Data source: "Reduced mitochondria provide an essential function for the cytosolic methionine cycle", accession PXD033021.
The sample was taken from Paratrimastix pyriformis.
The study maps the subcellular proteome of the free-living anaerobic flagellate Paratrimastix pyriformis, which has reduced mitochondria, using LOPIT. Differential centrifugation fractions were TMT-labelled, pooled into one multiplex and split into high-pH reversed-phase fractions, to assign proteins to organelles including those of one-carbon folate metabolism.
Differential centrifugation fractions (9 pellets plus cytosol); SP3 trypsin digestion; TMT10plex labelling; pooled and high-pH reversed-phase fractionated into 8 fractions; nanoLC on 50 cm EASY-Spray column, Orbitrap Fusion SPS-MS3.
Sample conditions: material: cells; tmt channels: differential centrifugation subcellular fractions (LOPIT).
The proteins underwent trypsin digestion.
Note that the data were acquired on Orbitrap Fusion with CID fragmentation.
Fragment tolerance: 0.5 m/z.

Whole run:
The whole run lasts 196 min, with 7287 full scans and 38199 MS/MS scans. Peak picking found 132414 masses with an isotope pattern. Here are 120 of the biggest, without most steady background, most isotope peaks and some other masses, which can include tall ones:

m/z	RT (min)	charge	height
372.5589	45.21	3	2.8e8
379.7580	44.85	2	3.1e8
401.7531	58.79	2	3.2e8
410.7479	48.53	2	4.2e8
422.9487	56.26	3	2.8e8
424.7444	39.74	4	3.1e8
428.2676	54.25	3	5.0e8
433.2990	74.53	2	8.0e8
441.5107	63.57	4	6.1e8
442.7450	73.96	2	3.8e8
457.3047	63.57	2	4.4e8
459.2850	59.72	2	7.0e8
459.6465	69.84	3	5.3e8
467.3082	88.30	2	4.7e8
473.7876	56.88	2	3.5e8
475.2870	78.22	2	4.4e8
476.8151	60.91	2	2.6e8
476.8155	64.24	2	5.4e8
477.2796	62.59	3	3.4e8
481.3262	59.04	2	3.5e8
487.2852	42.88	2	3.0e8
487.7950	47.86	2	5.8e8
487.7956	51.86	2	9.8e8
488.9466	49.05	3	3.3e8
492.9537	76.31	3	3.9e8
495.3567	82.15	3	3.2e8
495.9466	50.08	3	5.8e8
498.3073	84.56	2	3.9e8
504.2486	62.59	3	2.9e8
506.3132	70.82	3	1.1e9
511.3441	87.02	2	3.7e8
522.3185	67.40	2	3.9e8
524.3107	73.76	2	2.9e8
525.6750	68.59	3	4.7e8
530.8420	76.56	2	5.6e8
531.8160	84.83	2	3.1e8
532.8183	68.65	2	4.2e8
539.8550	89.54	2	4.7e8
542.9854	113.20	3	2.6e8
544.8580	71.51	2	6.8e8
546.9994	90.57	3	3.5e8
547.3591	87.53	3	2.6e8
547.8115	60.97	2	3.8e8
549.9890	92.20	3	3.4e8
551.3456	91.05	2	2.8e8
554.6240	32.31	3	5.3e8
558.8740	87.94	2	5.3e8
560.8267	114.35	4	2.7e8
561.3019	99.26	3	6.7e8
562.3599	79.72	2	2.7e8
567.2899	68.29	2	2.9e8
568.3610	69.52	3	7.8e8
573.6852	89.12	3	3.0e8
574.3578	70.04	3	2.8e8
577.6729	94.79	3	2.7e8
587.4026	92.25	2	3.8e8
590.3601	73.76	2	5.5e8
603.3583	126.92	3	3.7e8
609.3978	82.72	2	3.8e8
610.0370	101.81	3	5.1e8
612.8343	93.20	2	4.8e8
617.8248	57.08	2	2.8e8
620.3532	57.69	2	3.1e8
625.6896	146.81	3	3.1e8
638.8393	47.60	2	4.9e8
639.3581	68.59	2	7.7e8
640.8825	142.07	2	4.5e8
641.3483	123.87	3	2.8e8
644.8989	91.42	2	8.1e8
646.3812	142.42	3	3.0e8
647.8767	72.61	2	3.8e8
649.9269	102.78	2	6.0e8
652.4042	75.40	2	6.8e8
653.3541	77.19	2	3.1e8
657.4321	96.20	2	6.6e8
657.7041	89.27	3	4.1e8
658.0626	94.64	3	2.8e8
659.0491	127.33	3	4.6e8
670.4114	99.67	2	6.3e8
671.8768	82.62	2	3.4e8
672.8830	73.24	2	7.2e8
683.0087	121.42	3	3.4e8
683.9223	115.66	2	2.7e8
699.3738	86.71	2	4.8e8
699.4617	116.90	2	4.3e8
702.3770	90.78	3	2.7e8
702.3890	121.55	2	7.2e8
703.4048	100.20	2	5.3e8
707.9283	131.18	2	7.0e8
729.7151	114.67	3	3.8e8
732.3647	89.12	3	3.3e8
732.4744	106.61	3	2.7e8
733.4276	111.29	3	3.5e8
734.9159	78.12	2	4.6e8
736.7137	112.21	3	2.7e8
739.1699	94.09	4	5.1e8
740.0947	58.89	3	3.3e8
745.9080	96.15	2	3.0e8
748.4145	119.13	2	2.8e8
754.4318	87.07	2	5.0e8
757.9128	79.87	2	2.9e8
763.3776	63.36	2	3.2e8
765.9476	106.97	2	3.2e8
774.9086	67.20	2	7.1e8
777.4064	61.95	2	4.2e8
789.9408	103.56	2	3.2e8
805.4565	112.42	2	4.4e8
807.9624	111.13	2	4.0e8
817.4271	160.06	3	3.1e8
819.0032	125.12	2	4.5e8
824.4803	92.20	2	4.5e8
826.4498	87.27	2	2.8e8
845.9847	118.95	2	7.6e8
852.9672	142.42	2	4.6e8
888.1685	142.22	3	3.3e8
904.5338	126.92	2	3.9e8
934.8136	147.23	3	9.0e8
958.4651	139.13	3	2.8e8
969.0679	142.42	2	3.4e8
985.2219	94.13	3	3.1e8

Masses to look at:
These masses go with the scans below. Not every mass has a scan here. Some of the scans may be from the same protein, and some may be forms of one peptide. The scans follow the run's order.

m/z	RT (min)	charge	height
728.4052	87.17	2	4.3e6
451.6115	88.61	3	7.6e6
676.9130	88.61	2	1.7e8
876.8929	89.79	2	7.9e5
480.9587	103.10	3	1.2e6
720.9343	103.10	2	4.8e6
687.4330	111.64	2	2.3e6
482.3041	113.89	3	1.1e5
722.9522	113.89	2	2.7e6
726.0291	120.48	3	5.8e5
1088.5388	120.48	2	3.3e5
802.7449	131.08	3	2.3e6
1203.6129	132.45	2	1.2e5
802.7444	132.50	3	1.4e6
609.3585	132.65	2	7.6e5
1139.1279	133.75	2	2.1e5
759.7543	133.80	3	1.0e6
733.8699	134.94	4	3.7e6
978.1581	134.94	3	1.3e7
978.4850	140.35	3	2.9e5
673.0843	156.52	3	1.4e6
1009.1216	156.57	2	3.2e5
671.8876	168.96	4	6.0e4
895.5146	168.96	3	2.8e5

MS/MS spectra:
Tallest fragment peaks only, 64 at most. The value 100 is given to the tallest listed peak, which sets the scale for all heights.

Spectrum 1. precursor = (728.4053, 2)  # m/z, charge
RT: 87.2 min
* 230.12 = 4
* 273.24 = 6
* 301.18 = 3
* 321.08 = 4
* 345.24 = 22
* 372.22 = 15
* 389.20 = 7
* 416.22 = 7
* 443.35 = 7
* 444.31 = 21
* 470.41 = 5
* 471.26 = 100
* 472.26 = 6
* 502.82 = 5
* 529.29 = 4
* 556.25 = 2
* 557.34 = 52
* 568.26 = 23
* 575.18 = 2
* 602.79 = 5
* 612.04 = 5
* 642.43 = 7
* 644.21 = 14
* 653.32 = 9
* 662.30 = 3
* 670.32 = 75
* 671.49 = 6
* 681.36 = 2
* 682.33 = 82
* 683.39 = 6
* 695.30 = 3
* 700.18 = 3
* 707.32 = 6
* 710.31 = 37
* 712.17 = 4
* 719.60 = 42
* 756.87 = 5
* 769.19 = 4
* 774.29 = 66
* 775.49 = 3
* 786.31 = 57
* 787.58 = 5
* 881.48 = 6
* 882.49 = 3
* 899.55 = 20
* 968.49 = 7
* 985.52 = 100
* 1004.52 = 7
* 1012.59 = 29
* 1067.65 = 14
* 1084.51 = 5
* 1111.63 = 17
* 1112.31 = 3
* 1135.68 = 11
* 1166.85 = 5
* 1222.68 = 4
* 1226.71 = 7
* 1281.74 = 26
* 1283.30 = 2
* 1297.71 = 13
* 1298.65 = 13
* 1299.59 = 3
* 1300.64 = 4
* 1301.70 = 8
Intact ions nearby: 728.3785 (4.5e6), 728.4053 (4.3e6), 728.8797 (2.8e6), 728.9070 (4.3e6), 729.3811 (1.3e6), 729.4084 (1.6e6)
Peak assignments: 273.24 -> y2-NH3, 345.24 -> b1, 372.22 -> y3-NH3, 389.20 -> y3, 416.22 -> a2, 444.31 -> b2, 529.29 -> a3, 557.34 -> b3, 642.43 -> a4, 670.32 -> b4, 719.60 -> parent-H2O²⁺, 786.31 -> y7, 899.55 -> y8, 1012.59 -> y9, 1067.65 -> b8, 1111.63 -> y10, 1166.85 -> b9, 1281.74 -> b10
Possible identities:
* [+229.1629]-DVLLPNGEVDR	0.99
Protein: Dephospho-CoA kinase (PAPYR_2187, A0ABQ8UT23)

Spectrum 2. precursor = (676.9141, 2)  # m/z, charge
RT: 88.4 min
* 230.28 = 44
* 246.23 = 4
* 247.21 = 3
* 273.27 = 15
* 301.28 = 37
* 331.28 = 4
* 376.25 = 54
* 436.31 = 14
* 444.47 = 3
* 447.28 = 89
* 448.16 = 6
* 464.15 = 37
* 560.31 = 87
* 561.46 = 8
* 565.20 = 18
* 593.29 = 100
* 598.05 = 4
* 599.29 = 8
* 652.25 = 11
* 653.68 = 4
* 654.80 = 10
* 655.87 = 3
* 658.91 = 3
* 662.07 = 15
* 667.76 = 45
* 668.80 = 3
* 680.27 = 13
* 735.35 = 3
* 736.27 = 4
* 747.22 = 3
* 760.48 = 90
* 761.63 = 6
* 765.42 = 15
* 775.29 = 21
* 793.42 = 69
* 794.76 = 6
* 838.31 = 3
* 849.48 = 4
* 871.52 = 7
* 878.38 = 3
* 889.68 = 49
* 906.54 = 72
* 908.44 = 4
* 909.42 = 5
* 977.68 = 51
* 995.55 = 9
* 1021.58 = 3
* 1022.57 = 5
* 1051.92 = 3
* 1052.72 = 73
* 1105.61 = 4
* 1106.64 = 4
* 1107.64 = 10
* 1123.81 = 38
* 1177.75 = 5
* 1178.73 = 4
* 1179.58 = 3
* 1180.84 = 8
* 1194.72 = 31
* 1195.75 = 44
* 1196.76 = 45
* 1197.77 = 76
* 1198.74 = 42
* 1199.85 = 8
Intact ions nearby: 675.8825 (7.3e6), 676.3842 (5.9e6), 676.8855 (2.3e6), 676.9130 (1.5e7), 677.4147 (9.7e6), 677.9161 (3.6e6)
Peak assignments: 273.27 -> a1, 301.28 -> b1, 376.25 -> y1, 436.31 -> a2, 447.28 -> y2, 448.16 -> y2 M+1, 464.15 -> b2, 560.31 -> y3, 561.46 -> y3 M+1, 565.20 -> a3, 593.29 -> b3, 652.25 -> a4, 667.76 -> parent-H2O²⁺, 680.27 -> b4, 760.48 -> y5, 761.63 -> y5 M+1, 765.42 -> a5, 775.29 -> b5-H2O, 793.42 -> b5, 871.52 -> y6-H2O, 889.68 -> y6, 906.54 -> b6, 977.68 -> b7, 1052.72 -> y7
Possible identities:
* [+229.1629]-AYESIIAK[+229.1629]	0.99
Protein: Phosphoserine aminotransferase (PAPYR_1542, A0ABQ8URU9)

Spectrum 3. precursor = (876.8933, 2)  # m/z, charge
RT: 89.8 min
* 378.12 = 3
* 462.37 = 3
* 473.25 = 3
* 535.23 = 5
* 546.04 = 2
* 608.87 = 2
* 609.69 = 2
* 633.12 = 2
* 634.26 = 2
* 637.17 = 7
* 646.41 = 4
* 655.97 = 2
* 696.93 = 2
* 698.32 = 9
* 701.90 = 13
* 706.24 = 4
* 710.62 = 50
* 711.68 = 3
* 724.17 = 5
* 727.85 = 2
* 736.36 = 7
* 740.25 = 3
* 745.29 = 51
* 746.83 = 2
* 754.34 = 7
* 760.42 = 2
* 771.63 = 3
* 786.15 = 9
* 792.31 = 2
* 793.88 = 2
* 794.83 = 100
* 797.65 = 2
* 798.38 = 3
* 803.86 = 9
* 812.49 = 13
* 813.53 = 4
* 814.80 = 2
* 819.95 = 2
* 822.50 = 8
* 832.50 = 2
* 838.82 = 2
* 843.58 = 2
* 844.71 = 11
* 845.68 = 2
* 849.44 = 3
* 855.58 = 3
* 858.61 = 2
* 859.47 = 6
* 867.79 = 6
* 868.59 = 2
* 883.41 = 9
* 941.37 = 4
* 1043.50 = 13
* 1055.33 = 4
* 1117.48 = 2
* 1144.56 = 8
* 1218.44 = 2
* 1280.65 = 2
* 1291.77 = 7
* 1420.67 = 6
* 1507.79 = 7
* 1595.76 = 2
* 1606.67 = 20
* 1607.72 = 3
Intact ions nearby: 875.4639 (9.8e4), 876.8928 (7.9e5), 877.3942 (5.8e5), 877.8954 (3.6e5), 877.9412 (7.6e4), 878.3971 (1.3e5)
Peak assignments: 462.37 -> y4, 535.23 -> b3, 698.32 -> b4, 710.62 -> y6, 711.68 -> y6 M+1, 812.49 -> b5, 813.53 -> b5 M+1, 855.58 -> a6, 883.41 -> b6, 941.37 -> y8, 1043.50 -> b7, 1055.33 -> y9, 1144.56 -> b8, 1291.77 -> b9, 1420.67 -> b10, 1507.79 -> b11, 1606.67 -> b12, 1607.72 -> b12 M+1
Possible identities:
* [+229.1629]-ASFYNAC[+57.0215]TM[+15.9949]ESVQ	0.99
Protein: Phosphoserine aminotransferase (PAPYR_1542, A0ABQ8URU9)

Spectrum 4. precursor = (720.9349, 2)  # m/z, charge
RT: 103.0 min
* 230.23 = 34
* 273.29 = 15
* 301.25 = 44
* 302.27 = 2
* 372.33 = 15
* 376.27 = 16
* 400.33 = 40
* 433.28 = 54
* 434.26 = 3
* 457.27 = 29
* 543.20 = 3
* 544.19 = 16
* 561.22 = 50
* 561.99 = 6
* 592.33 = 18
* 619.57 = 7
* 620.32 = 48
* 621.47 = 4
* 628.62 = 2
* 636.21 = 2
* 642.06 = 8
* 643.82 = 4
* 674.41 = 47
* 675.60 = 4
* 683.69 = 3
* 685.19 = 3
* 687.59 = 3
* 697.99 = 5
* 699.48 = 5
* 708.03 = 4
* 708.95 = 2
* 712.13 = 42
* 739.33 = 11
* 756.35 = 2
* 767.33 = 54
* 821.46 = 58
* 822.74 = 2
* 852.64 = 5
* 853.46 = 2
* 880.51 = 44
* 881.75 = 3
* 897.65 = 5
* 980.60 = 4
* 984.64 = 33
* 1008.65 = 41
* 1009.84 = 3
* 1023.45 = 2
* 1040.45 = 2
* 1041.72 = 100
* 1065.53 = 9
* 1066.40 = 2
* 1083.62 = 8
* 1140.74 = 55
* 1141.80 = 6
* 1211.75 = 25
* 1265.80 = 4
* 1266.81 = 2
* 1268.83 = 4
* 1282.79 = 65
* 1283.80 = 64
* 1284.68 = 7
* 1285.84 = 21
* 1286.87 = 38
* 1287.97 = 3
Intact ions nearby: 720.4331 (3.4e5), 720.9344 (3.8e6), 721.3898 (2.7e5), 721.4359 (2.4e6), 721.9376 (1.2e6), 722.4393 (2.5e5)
Peak assignments: 273.29 -> a1, 301.25 -> b1, 372.33 -> a2, 376.27 -> y1, 400.33 -> b2, 433.28 -> y2, 434.26 -> y2 M+1, 457.27 -> b3, 561.22 -> y3, 592.33 -> a4, 620.32 -> b4, 621.47 -> b4 M+1, 674.41 -> y4, 675.60 -> y4 M+1, 712.13 -> parent-H2O²⁺, 767.33 -> b5, 821.46 -> y5, 880.51 -> b6, 980.60 -> a7, 984.64 -> y6, 1008.65 -> b7, 1009.84 -> b7 M+1, 1041.72 -> y7, 1065.53 -> b8, 1066.40 -> b8 M+1, 1140.74 -> y8, 1141.80 -> y8 M+1
Possible identities:
* [+229.1629]-AVGYFLQGK[+229.1629]	0.99
Protein: Dephospho-CoA kinase (PAPYR_2187, A0ABQ8UT23)

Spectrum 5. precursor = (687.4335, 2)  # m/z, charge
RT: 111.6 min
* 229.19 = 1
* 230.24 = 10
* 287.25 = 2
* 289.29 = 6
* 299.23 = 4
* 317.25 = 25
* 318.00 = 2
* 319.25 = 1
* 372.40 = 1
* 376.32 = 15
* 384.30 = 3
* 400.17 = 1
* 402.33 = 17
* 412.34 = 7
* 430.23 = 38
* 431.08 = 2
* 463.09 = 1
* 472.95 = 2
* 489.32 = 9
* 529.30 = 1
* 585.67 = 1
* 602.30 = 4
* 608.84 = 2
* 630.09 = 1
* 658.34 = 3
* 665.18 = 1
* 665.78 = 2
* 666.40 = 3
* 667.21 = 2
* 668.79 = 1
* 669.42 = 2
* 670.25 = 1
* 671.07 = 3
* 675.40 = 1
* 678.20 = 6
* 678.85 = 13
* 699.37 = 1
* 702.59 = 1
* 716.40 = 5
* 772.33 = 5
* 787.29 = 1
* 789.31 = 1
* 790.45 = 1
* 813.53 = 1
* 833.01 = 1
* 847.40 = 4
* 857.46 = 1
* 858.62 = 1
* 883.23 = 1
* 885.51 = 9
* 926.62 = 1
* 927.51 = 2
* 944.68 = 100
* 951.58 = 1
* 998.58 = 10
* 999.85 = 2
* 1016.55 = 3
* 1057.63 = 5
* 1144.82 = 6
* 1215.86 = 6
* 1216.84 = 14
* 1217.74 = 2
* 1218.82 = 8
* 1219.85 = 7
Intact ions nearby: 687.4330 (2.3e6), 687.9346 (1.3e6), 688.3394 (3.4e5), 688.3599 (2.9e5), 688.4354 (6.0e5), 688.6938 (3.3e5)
Peak assignments: 289.29 -> a1, 317.25 -> b1, 376.32 -> y1, 402.33 -> a2, 412.34 -> b2-H2O, 430.23 -> b2, 431.08 -> b2 M+1, 489.32 -> y2, 602.30 -> y3, 658.34 -> b4, 716.40 -> y4, 772.33 -> b5, 847.40 -> y5, 885.51 -> b6, 944.68 -> y6, 998.58 -> b7, 1057.63 -> y7
Possible identities:
* [+229.1629]-SIPMNLLK[+229.1629]	0.99
Protein: Phosphoserine aminotransferase (PAPYR_1542, A0ABQ8URU9)

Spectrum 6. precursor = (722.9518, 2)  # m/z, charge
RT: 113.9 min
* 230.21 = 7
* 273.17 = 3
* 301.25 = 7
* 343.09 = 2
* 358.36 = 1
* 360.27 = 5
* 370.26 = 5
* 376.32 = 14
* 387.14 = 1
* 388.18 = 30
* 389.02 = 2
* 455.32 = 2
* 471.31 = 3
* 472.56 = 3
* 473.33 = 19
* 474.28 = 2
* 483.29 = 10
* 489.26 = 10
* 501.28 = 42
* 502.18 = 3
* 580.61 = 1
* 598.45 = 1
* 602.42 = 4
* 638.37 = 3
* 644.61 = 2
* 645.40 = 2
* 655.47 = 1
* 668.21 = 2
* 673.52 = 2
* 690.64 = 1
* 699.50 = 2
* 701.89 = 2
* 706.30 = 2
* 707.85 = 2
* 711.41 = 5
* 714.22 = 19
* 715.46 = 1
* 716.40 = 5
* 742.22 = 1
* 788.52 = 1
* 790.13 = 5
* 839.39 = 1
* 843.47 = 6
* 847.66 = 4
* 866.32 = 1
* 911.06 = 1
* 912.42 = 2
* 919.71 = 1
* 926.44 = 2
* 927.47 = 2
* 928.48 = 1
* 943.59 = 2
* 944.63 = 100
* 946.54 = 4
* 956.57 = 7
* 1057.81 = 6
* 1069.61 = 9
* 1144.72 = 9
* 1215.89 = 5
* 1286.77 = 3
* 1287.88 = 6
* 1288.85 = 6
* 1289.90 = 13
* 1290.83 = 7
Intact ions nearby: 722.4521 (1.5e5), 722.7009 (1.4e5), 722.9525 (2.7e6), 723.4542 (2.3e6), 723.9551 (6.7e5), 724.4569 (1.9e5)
Against scan 5, the neutral mass is about 71.04 Da heavier. Recurring here: scan 5's y1, y2, y3, y4, y5, y6 and y7. Shifted by that mass: scan 5's b1 to 388.18 (b2 here), b2 to 501.28 (b3 here), b5 to 843.47 (b6 here), b6 to 956.57 (b7 here), b7 to 1069.61 (b8 here).
Peak assignments: 273.17 -> a1, 301.25 -> b1, 360.27 -> a2, 370.26 -> b2-H2O, 376.32 -> y1, 388.18 -> b2, 389.02 -> b2 M+1, 471.31 -> y2-H2O, 473.33 -> a3, 483.29 -> b3-H2O, 489.26 -> y2, 501.28 -> b3, 502.18 -> b3 M+1, 602.42 -> y3, 711.41 -> b5-H2O, 714.22 -> parent-H2O²⁺, 716.40 -> y4, 843.47 -> b6, 847.66 -> y5, 944.63 -> y6, 956.57 -> b7, 1057.81 -> y7, 1069.61 -> b8, 1144.72 -> y8
Possible identities:
* [+229.1629]-ASIPMNLLK[+229.1629]	0.99
Protein: Phosphoserine aminotransferase (PAPYR_1542, A0ABQ8URU9)

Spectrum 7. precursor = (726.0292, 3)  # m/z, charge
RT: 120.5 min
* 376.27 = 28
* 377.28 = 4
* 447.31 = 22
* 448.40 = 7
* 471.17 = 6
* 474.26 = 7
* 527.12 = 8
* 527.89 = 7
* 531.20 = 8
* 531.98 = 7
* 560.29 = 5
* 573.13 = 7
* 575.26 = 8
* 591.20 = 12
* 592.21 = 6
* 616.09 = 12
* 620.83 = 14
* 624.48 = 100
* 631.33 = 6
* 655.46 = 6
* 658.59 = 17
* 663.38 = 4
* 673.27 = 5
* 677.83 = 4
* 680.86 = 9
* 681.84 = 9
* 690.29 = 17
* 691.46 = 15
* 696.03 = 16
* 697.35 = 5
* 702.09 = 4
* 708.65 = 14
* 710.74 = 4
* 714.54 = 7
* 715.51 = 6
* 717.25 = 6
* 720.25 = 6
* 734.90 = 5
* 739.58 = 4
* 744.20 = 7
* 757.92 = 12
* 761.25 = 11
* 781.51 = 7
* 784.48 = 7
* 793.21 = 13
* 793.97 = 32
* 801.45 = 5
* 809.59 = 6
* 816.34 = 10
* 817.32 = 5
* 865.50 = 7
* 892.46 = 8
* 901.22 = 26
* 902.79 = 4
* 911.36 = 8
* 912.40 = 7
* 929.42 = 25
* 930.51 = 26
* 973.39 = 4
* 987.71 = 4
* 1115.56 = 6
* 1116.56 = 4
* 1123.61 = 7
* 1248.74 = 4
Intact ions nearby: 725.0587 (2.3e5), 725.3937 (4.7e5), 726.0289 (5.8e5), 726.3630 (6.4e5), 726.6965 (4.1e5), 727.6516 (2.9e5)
Peak assignments: 376.27 -> y1, 377.28 -> y1 M+1, 447.31 -> y2, 448.40 -> y2 M+1, 474.26 -> y6²⁺, 575.26 -> y3, 591.20 -> b5, 592.21 -> b5 M+1, 624.48 -> y8²⁺, 680.86 -> y9²⁺, 690.29 -> y4, 708.65 -> b11²⁺, 801.45 -> b13²⁺, 816.34 -> b7, 817.32 -> b7 M+1, 901.22 -> b15²⁺, 911.36 -> b8-H2O, 929.42 -> b8, 930.51 -> y6-NH3, 1115.56 -> b9, 1116.56 -> b9 M+1
Possible identities:
* TIDTC[+57.0215]PQIWNWADQAK[+229.1629]	0.99
Protein: Phosphoserine aminotransferase (PAPYR_1542, A0ABQ8URU9)

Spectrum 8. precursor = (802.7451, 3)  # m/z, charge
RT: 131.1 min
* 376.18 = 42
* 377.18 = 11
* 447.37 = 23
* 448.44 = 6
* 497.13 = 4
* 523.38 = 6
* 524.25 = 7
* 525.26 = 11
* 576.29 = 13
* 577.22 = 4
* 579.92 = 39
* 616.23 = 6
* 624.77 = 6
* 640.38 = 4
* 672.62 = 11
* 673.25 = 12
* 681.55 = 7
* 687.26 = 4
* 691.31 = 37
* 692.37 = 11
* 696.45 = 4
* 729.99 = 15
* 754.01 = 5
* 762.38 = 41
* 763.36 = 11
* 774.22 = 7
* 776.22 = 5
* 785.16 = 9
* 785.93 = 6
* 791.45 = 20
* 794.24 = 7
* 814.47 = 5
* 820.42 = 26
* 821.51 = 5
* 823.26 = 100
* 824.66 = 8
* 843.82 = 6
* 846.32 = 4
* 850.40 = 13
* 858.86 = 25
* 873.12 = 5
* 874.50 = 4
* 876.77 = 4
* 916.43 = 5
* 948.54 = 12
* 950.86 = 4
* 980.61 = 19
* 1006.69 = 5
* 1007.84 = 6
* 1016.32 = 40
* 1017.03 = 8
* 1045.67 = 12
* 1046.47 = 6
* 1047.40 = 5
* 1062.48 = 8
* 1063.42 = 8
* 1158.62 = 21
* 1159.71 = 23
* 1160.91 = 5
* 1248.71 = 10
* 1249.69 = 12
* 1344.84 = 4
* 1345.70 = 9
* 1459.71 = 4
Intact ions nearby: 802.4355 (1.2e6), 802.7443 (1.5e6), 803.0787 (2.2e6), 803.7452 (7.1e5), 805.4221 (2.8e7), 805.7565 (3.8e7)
Compared with scan 7, the neutral mass is about 230.15 Da heavier. The peaks in common include that scan's y1, y2 and y8²⁺. Shifted by that mass, divided by the ion's charge: that scan's b11²⁺ to 823.26, b15²⁺ to 1016.32.
Peak assignments: 376.18 -> y1, 377.18 -> y1 M+1, 447.37 -> y2, 448.44 -> y2 M+1, 576.29 -> y3, 577.22 -> y3 M+1, 579.92 -> b8²⁺, 624.77 -> y8²⁺, 672.62 -> y9-H2O²⁺ or b9²⁺, 681.55 -> y9²⁺, 691.31 -> y4, 692.37 -> y4 M+1, 729.99 -> b10²⁺, 762.38 -> y5, 763.36 -> y5 M+1, 785.16 -> y11-H2O²⁺, 794.24 -> y11²⁺, 820.42 -> b5, 821.51 -> b5 M+1, 823.26 -> b11²⁺, 858.86 -> b12²⁺, 948.54 -> y6, 980.61 -> b14²⁺, 1016.32 -> b15²⁺, 1045.67 -> b7, 1046.47 -> b7 M+1, 1062.48 -> y7, 1158.62 -> b8, 1248.71 -> y8, 1344.84 -> b9
Possible identities:
* [+229.1629]-TIDTC[+57.0215]PQIWNWADQ[+0.9840]AK[+229.1629]	0.99
Protein: Phosphoserine aminotransferase (PAPYR_1542, A0ABQ8URU9)

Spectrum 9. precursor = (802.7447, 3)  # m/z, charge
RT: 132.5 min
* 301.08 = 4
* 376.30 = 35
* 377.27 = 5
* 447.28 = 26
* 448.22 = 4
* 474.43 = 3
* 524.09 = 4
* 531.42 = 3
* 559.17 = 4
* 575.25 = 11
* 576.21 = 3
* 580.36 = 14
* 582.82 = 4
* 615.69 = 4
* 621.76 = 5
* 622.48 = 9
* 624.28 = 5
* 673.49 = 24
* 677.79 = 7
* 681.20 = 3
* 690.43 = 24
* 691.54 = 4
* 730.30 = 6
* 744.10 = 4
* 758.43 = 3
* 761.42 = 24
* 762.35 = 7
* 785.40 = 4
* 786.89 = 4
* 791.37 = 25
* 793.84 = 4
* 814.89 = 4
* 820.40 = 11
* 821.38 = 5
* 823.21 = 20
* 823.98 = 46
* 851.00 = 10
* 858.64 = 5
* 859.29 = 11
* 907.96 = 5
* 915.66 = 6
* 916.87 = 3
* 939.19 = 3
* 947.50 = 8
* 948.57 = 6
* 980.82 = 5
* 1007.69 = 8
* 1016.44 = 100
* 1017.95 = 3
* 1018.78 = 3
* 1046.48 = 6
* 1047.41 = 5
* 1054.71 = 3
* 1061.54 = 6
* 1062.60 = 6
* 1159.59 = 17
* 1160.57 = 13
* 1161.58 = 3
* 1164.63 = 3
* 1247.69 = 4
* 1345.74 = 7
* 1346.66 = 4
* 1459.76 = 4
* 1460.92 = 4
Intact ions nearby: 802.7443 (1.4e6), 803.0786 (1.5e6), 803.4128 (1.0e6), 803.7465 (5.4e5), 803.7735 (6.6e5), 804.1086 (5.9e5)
The same precursor as scan 8. A modification may sit on another residue here, which would move the fragments between the two sites. The peaks in common include scan 8's b10²⁺, b11²⁺, b12²⁺, b15²⁺, y1, y2, y8²⁺ and y11²⁺.
Peak assignments: 376.30 -> y1, 377.27 -> y1 M+1, 447.28 -> y2, 448.22 -> y2 M+1, 474.43 -> y6²⁺, 575.25 -> y3, 576.21 -> y3 M+1, 580.36 -> b8²⁺, 624.28 -> y8²⁺, 673.49 -> b9²⁺, 690.43 -> y4, 691.54 -> y4 M+1, 730.30 -> b10²⁺, 761.42 -> y5, 762.35 -> y5 M+1, 793.84 -> y11²⁺, 820.40 -> b5, 821.38 -> b5 M+1, 823.21 -> b11²⁺, 859.29 -> b12²⁺, 947.50 -> y6, 948.57 -> y6 M+1, 1016.44 -> b15²⁺, 1046.48 -> b7, 1047.41 -> b7 M+1, 1061.54 -> y7, 1159.59 -> b8, 1160.57 -> b8 M+1, 1247.69 -> y8, 1345.74 -> b9, 1346.66 -> b9 M+1, 1459.76 -> b10, 1460.92 -> b10 M+1
Possible identities:
* [+229.1629]-TIDTC[+57.0215]PQ[+0.9840]IWNWADQAK[+229.1629]	0.95
Protein: Phosphoserine aminotransferase (PAPYR_1542, A0ABQ8URU9)

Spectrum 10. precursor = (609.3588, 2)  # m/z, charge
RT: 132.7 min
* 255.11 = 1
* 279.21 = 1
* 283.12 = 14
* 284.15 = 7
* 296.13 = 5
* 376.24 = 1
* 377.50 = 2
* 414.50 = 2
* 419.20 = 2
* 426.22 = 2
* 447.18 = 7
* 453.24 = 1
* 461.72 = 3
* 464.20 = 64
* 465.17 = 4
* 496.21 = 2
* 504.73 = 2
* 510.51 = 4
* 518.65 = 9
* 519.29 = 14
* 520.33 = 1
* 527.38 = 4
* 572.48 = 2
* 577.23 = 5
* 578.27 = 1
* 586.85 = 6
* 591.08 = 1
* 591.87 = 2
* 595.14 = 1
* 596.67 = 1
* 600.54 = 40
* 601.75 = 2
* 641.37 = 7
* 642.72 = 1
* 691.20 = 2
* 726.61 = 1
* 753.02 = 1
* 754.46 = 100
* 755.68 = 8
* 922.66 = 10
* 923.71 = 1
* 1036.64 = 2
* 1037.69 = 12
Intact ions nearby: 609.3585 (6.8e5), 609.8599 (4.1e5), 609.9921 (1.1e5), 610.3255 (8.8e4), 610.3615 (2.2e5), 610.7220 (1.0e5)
Peak assignments: 296.13 -> y2, 447.18 -> y4-NH3, 464.20 -> y4, 465.17 -> y4 M+1, 527.38 -> b3, 577.23 -> y5, 578.27 -> y5 M+1, 600.54 -> parent-H2O²⁺, 641.37 -> b4, 754.46 -> b5, 922.66 -> b7, 923.71 -> b7 M+1, 1036.64 -> b8
Possible identities:
* [+229.1629]-ALLNLPANY	0.99
Protein: Phosphoserine aminotransferase (PAPYR_1542, A0ABQ8URU9)

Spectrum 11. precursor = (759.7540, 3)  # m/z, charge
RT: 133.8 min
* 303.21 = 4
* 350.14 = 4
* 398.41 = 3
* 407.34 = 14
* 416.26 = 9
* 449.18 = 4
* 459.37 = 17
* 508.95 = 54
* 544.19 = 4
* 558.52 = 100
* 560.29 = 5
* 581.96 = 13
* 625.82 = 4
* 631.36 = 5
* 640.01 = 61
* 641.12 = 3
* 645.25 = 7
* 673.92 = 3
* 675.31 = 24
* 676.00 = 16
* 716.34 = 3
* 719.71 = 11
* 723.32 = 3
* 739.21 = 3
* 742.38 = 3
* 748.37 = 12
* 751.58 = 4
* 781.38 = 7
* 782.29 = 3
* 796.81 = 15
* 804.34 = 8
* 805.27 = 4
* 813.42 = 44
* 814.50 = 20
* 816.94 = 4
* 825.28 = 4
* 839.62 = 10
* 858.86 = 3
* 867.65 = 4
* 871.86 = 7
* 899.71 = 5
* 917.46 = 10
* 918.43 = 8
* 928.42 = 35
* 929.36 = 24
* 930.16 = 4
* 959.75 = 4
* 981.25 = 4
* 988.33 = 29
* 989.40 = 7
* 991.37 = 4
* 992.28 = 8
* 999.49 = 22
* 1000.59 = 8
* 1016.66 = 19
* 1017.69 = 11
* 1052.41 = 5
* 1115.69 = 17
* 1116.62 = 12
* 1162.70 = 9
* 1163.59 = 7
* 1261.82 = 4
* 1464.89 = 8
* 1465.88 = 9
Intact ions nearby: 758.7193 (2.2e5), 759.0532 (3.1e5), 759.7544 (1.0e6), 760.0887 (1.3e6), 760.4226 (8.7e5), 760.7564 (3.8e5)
Peak assignments: 303.21 -> y2, 407.34 -> y7²⁺, 416.26 -> y3, 459.37 -> b6²⁺, 508.95 -> b7²⁺, 544.19 -> y4, 558.52 -> b8²⁺, 581.96 -> y10²⁺, 640.01 -> b9²⁺, 645.25 -> y5, 675.31 -> b10²⁺, 716.34 -> y6, 781.38 -> b12²⁺, 804.34 -> b5, 805.27 -> b5 M+1, 813.42 -> y7, 814.50 -> y7 M+1, 816.94 -> b13²⁺, 867.65 -> b14²⁺, 917.46 -> b6, 928.42 -> y8, 929.36 -> y8 M+1, 988.33 -> b16²⁺, 999.49 -> y9, 1000.59 -> y9 M+1, 1016.66 -> b7, 1017.69 -> b7 M+1, 1115.69 -> b8, 1116.62 -> b8 M+1, 1162.70 -> y10, 1163.59 -> y10 M+1, 1464.89 -> b11, 1465.88 -> b11 M+1
Possible identities:
* [+229.1629]-LC[+57.0215]STIIVVYADPATQLQR	0.99
Protein: Dephospho-CoA kinase (PAPYR_2187, A0ABQ8UT23)

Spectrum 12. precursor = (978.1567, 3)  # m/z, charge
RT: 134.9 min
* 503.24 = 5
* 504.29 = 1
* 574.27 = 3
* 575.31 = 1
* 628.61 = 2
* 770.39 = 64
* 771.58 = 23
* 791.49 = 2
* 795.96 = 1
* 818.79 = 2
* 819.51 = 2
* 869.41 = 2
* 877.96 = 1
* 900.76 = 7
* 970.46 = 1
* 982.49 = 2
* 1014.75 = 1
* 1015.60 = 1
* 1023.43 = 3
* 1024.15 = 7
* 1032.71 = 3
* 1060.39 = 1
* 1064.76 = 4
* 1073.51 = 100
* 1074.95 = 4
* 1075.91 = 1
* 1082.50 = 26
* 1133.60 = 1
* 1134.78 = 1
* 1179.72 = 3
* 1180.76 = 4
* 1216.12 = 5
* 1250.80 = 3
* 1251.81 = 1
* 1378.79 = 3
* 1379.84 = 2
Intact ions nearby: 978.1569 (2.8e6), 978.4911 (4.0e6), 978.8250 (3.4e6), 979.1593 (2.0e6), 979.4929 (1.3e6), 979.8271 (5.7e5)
Peak assignments: 503.24 -> y4, 504.29 -> y4 M+1, 574.27 -> y5, 575.31 -> y5 M+1, 628.61 -> b4, 770.39 -> y7, 771.58 -> y7 M+1, 818.79 -> b13²⁺, 900.76 -> b14²⁺, 1023.43 -> b16-H2O²⁺, 1032.71 -> b16²⁺, 1073.51 -> b17-H2O²⁺, 1082.50 -> b17²⁺, 1179.72 -> b8, 1250.80 -> b9, 1251.81 -> b9 M+1, 1378.79 -> b10
Possible identities:
* [+229.1629]-ATLLYDC[+57.0215]IAQSNGYYTVPVAPAC[+57.0215]R	0.90
Protein: Phosphoserine aminotransferase (PAPYR_1542, A0ABQ8URU9)

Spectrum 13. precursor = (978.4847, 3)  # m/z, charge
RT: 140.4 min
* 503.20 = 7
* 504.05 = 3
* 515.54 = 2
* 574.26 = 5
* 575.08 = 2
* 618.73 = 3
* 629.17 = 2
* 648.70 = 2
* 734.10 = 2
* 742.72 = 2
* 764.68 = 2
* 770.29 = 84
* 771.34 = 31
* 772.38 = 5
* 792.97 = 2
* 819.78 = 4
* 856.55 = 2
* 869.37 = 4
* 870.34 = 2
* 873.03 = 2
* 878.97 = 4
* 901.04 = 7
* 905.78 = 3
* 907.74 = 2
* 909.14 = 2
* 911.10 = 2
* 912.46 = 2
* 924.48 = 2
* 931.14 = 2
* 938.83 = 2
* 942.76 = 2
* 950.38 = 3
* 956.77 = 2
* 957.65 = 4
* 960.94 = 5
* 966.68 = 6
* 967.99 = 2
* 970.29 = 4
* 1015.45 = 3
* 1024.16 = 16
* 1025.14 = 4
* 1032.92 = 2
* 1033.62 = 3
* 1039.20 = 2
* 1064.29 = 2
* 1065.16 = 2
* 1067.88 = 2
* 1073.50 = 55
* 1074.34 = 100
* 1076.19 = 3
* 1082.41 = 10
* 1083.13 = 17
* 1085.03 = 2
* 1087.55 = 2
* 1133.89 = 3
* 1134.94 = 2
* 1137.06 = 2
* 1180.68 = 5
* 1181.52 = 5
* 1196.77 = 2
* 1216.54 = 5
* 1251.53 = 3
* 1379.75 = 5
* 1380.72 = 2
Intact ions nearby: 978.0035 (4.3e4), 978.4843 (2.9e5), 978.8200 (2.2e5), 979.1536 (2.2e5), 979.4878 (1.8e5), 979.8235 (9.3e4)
Peak assignments: 503.20 -> y4, 504.05 -> y4 M+1, 574.26 -> y5, 575.08 -> y5 M+1, 770.29 -> y7, 771.34 -> y7 M+1, 869.37 -> y8, 870.34 -> y8 M+1, 901.04 -> b14²⁺, 1024.16 -> b16-H2O²⁺, 1032.92 -> b16²⁺, 1073.50 -> b17-H2O²⁺, 1082.41 -> b17²⁺, 1180.68 -> b19²⁺, 1379.75 -> b10, 1380.72 -> b10 M+1
Possible identities:
* [+229.1629]-ATLLYDC[+57.0215]IAQ[+0.9840]SNGYYTVPVAPAC[+57.0215]R	0.15
* [+229.1629]-ATLLYDC[+57.0215]IAQSN[+0.9840]GYYTVPVAPAC[+57.0215]R	0.15
* something else	0.70
Same sequence; the site is what is uncertain.
Protein: Phosphoserine aminotransferase (PAPYR_1542, A0ABQ8URU9), if the peptide is right

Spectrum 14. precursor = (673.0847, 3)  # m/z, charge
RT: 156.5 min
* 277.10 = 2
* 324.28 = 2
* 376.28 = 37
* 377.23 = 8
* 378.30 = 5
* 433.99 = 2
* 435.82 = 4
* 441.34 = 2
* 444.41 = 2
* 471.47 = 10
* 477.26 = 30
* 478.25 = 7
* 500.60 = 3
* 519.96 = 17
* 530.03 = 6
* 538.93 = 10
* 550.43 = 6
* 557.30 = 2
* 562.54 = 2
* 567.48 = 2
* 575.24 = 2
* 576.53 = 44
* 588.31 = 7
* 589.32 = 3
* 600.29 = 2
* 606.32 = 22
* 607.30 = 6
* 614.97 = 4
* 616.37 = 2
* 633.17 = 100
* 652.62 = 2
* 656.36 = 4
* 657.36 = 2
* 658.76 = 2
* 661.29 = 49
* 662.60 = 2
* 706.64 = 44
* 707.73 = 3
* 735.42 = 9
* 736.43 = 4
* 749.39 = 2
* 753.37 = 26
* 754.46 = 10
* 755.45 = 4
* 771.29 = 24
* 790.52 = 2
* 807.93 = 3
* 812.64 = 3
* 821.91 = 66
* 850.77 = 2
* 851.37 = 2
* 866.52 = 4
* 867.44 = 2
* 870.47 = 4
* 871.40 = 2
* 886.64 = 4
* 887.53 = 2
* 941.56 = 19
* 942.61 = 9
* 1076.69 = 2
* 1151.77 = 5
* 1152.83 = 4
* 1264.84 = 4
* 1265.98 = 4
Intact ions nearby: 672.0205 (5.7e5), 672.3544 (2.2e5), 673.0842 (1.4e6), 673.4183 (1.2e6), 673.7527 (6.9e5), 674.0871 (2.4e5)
Peak assignments: 376.28 -> y1, 377.23 -> y1 M+1, 444.41 -> b2, 471.47 -> b7²⁺, 477.26 -> y2, 478.25 -> y2 M+1, 519.96 -> b8²⁺, 538.93 -> y7²⁺, 557.30 -> b3, 567.48 -> b9-H2O²⁺, 576.53 -> b9²⁺, 588.31 -> y3-H2O, 606.32 -> y3, 607.30 -> y3 M+1, 633.17 -> b10²⁺, 656.36 -> b4, 657.36 -> b4 M+1, 706.64 -> b11²⁺, 735.42 -> y4-H2O, 753.37 -> y4, 754.46 -> y4 M+1, 771.29 -> b12²⁺, 821.91 -> b13²⁺, 866.52 -> y5, 867.44 -> y5 M+1, 870.47 -> b6, 871.40 -> b6 M+1, 941.56 -> b7, 942.61 -> b7 M+1, 1076.69 -> y7, 1151.77 -> b9, 1152.83 -> b9 M+1, 1264.84 -> b10
Possible identities:
* [+229.1629]-TLIVVDAPLLFETK[+229.1629]	0.99
Protein: Dephospho-CoA kinase (PAPYR_2187, A0ABQ8UT23)

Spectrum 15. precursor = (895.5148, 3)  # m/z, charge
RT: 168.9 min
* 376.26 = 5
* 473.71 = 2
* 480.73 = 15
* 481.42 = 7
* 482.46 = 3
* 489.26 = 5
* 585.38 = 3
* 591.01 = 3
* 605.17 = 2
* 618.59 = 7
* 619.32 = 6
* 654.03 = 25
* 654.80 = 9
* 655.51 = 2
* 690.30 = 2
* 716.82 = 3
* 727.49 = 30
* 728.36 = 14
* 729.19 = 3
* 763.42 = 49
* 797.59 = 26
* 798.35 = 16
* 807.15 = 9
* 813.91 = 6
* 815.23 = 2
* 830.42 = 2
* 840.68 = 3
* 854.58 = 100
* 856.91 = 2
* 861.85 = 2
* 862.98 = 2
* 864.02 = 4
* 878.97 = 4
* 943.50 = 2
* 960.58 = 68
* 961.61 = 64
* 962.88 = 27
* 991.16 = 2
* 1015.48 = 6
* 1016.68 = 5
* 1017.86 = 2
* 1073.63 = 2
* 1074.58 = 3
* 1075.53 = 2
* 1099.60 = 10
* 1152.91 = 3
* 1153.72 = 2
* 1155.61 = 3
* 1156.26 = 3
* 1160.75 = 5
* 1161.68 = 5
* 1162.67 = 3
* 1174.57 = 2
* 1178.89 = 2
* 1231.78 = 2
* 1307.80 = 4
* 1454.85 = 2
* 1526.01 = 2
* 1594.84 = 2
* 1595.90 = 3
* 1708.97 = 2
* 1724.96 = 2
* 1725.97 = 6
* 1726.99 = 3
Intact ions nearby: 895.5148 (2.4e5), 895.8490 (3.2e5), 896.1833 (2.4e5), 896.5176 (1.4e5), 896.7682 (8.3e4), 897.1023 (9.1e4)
Peak assignments: 376.26 -> y1, 480.73 -> y6²⁺, 489.26 -> y2, 585.38 -> y3-NH3, 618.59 -> b10²⁺, 654.03 -> b11²⁺, 727.49 -> b12²⁺, 763.42 -> b13²⁺, 797.59 -> b14-H2O²⁺, 830.42 -> b5, 943.50 -> y6-NH3, 960.58 -> y6, 1015.48 -> b8, 1073.63 -> y7, 1231.78 -> y9, 1724.96 -> b15
Possible identities:
* [+229.1629]-VLFLQGGAYGAFASIPM[+15.9949]NLLK[+229.1629]	0.99
Protein: Phosphoserine aminotransferase (PAPYR_1542, A0ABQ8URU9)

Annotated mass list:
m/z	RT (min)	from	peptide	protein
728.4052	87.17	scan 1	[+229.1629]-DVLLPNGEVDR	Dephospho-CoA kinase (A0ABQ8UT23)
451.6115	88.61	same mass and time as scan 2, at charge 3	[+229.1629]-AYESIIAK[+229.1629]	Phosphoserine aminotransferase (A0ABQ8URU9)
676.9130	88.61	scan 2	[+229.1629]-AYESIIAK[+229.1629]	Phosphoserine aminotransferase (A0ABQ8URU9)
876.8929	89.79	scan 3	[+229.1629]-ASFYNAC[+57.0215]TM[+15.9949]ESVQ	Phosphoserine aminotransferase (A0ABQ8URU9)
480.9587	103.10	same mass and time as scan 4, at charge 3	[+229.1629]-AVGYFLQGK[+229.1629]	Dephospho-CoA kinase (A0ABQ8UT23)
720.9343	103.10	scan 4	[+229.1629]-AVGYFLQGK[+229.1629]	Dephospho-CoA kinase (A0ABQ8UT23)
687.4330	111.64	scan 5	[+229.1629]-SIPMNLLK[+229.1629]	Phosphoserine aminotransferase (A0ABQ8URU9)
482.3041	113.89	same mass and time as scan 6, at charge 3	[+229.1629]-ASIPMNLLK[+229.1629]	Phosphoserine aminotransferase (A0ABQ8URU9)
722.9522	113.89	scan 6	[+229.1629]-ASIPMNLLK[+229.1629]	Phosphoserine aminotransferase (A0ABQ8URU9)
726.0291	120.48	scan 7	TIDTC[+57.0215]PQIWNWADQAK[+229.1629]	Phosphoserine aminotransferase (A0ABQ8URU9)
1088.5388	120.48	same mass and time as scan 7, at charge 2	TIDTC[+57.0215]PQIWNWADQAK[+229.1629]	Phosphoserine aminotransferase (A0ABQ8URU9)
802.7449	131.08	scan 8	[+229.1629]-TIDTC[+57.0215]PQIWNWADQ[+0.9840]AK[+229.1629]	Phosphoserine aminotransferase (A0ABQ8URU9)
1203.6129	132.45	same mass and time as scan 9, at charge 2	[+229.1629]-TIDTC[+57.0215]PQ[+0.9840]IWNWADQAK[+229.1629]	Phosphoserine aminotransferase (A0ABQ8URU9)
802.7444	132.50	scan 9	[+229.1629]-TIDTC[+57.0215]PQ[+0.9840]IWNWADQAK[+229.1629]	Phosphoserine aminotransferase (A0ABQ8URU9)
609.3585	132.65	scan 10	[+229.1629]-ALLNLPANY	Phosphoserine aminotransferase (A0ABQ8URU9)
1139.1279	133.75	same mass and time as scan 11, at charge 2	[+229.1629]-LC[+57.0215]STIIVVYADPATQLQR	Dephospho-CoA kinase (A0ABQ8UT23)
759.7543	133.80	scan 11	[+229.1629]-LC[+57.0215]STIIVVYADPATQLQR	Dephospho-CoA kinase (A0ABQ8UT23)
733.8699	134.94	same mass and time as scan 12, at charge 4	[+229.1629]-ATLLYDC[+57.0215]IAQSNGYYTVPVAPAC[+57.0215]R	Phosphoserine aminotransferase (A0ABQ8URU9)
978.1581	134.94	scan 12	[+229.1629]-ATLLYDC[+57.0215]IAQSNGYYTVPVAPAC[+57.0215]R	Phosphoserine aminotransferase (A0ABQ8URU9)
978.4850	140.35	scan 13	[+229.1629]-ATLLYDC[+57.0215]IAQ[+0.9840]SNGYYTVPVAPAC[+57.0215]R (only a guess)	Phosphoserine aminotransferase (A0ABQ8URU9), if the peptide is right
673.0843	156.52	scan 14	[+229.1629]-TLIVVDAPLLFETK[+229.1629]	Dephospho-CoA kinase (A0ABQ8UT23)
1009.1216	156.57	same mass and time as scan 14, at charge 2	[+229.1629]-TLIVVDAPLLFETK[+229.1629]	Dephospho-CoA kinase (A0ABQ8UT23)
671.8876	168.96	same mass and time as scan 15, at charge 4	[+229.1629]-VLFLQGGAYGAFASIPM[+15.9949]NLLK[+229.1629]	Phosphoserine aminotransferase (A0ABQ8URU9)
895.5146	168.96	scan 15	[+229.1629]-VLFLQGGAYGAFASIPM[+15.9949]NLLK[+229.1629]	Phosphoserine aminotransferase (A0ABQ8URU9)

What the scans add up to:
- Scans 1, 4, 11 and 14: 4 peptides of Dephospho-CoA kinase (PAPYR_2187, A0ABQ8UT23). These scans cover residues 360-370, 403-425 and 429-446 of its 572 residues.
- Scans 2, 3, 5, 6, 7, 8, 9, 10, 12 and 15: 8 peptides of Phosphoserine aminotransferase (PAPYR_1542, A0ABQ8URU9). These scans cover residues 49-56, 63-71, 73-93, 224-239, 279-302 and 345-357 of its 387 residues. Scan 13 may belong here too.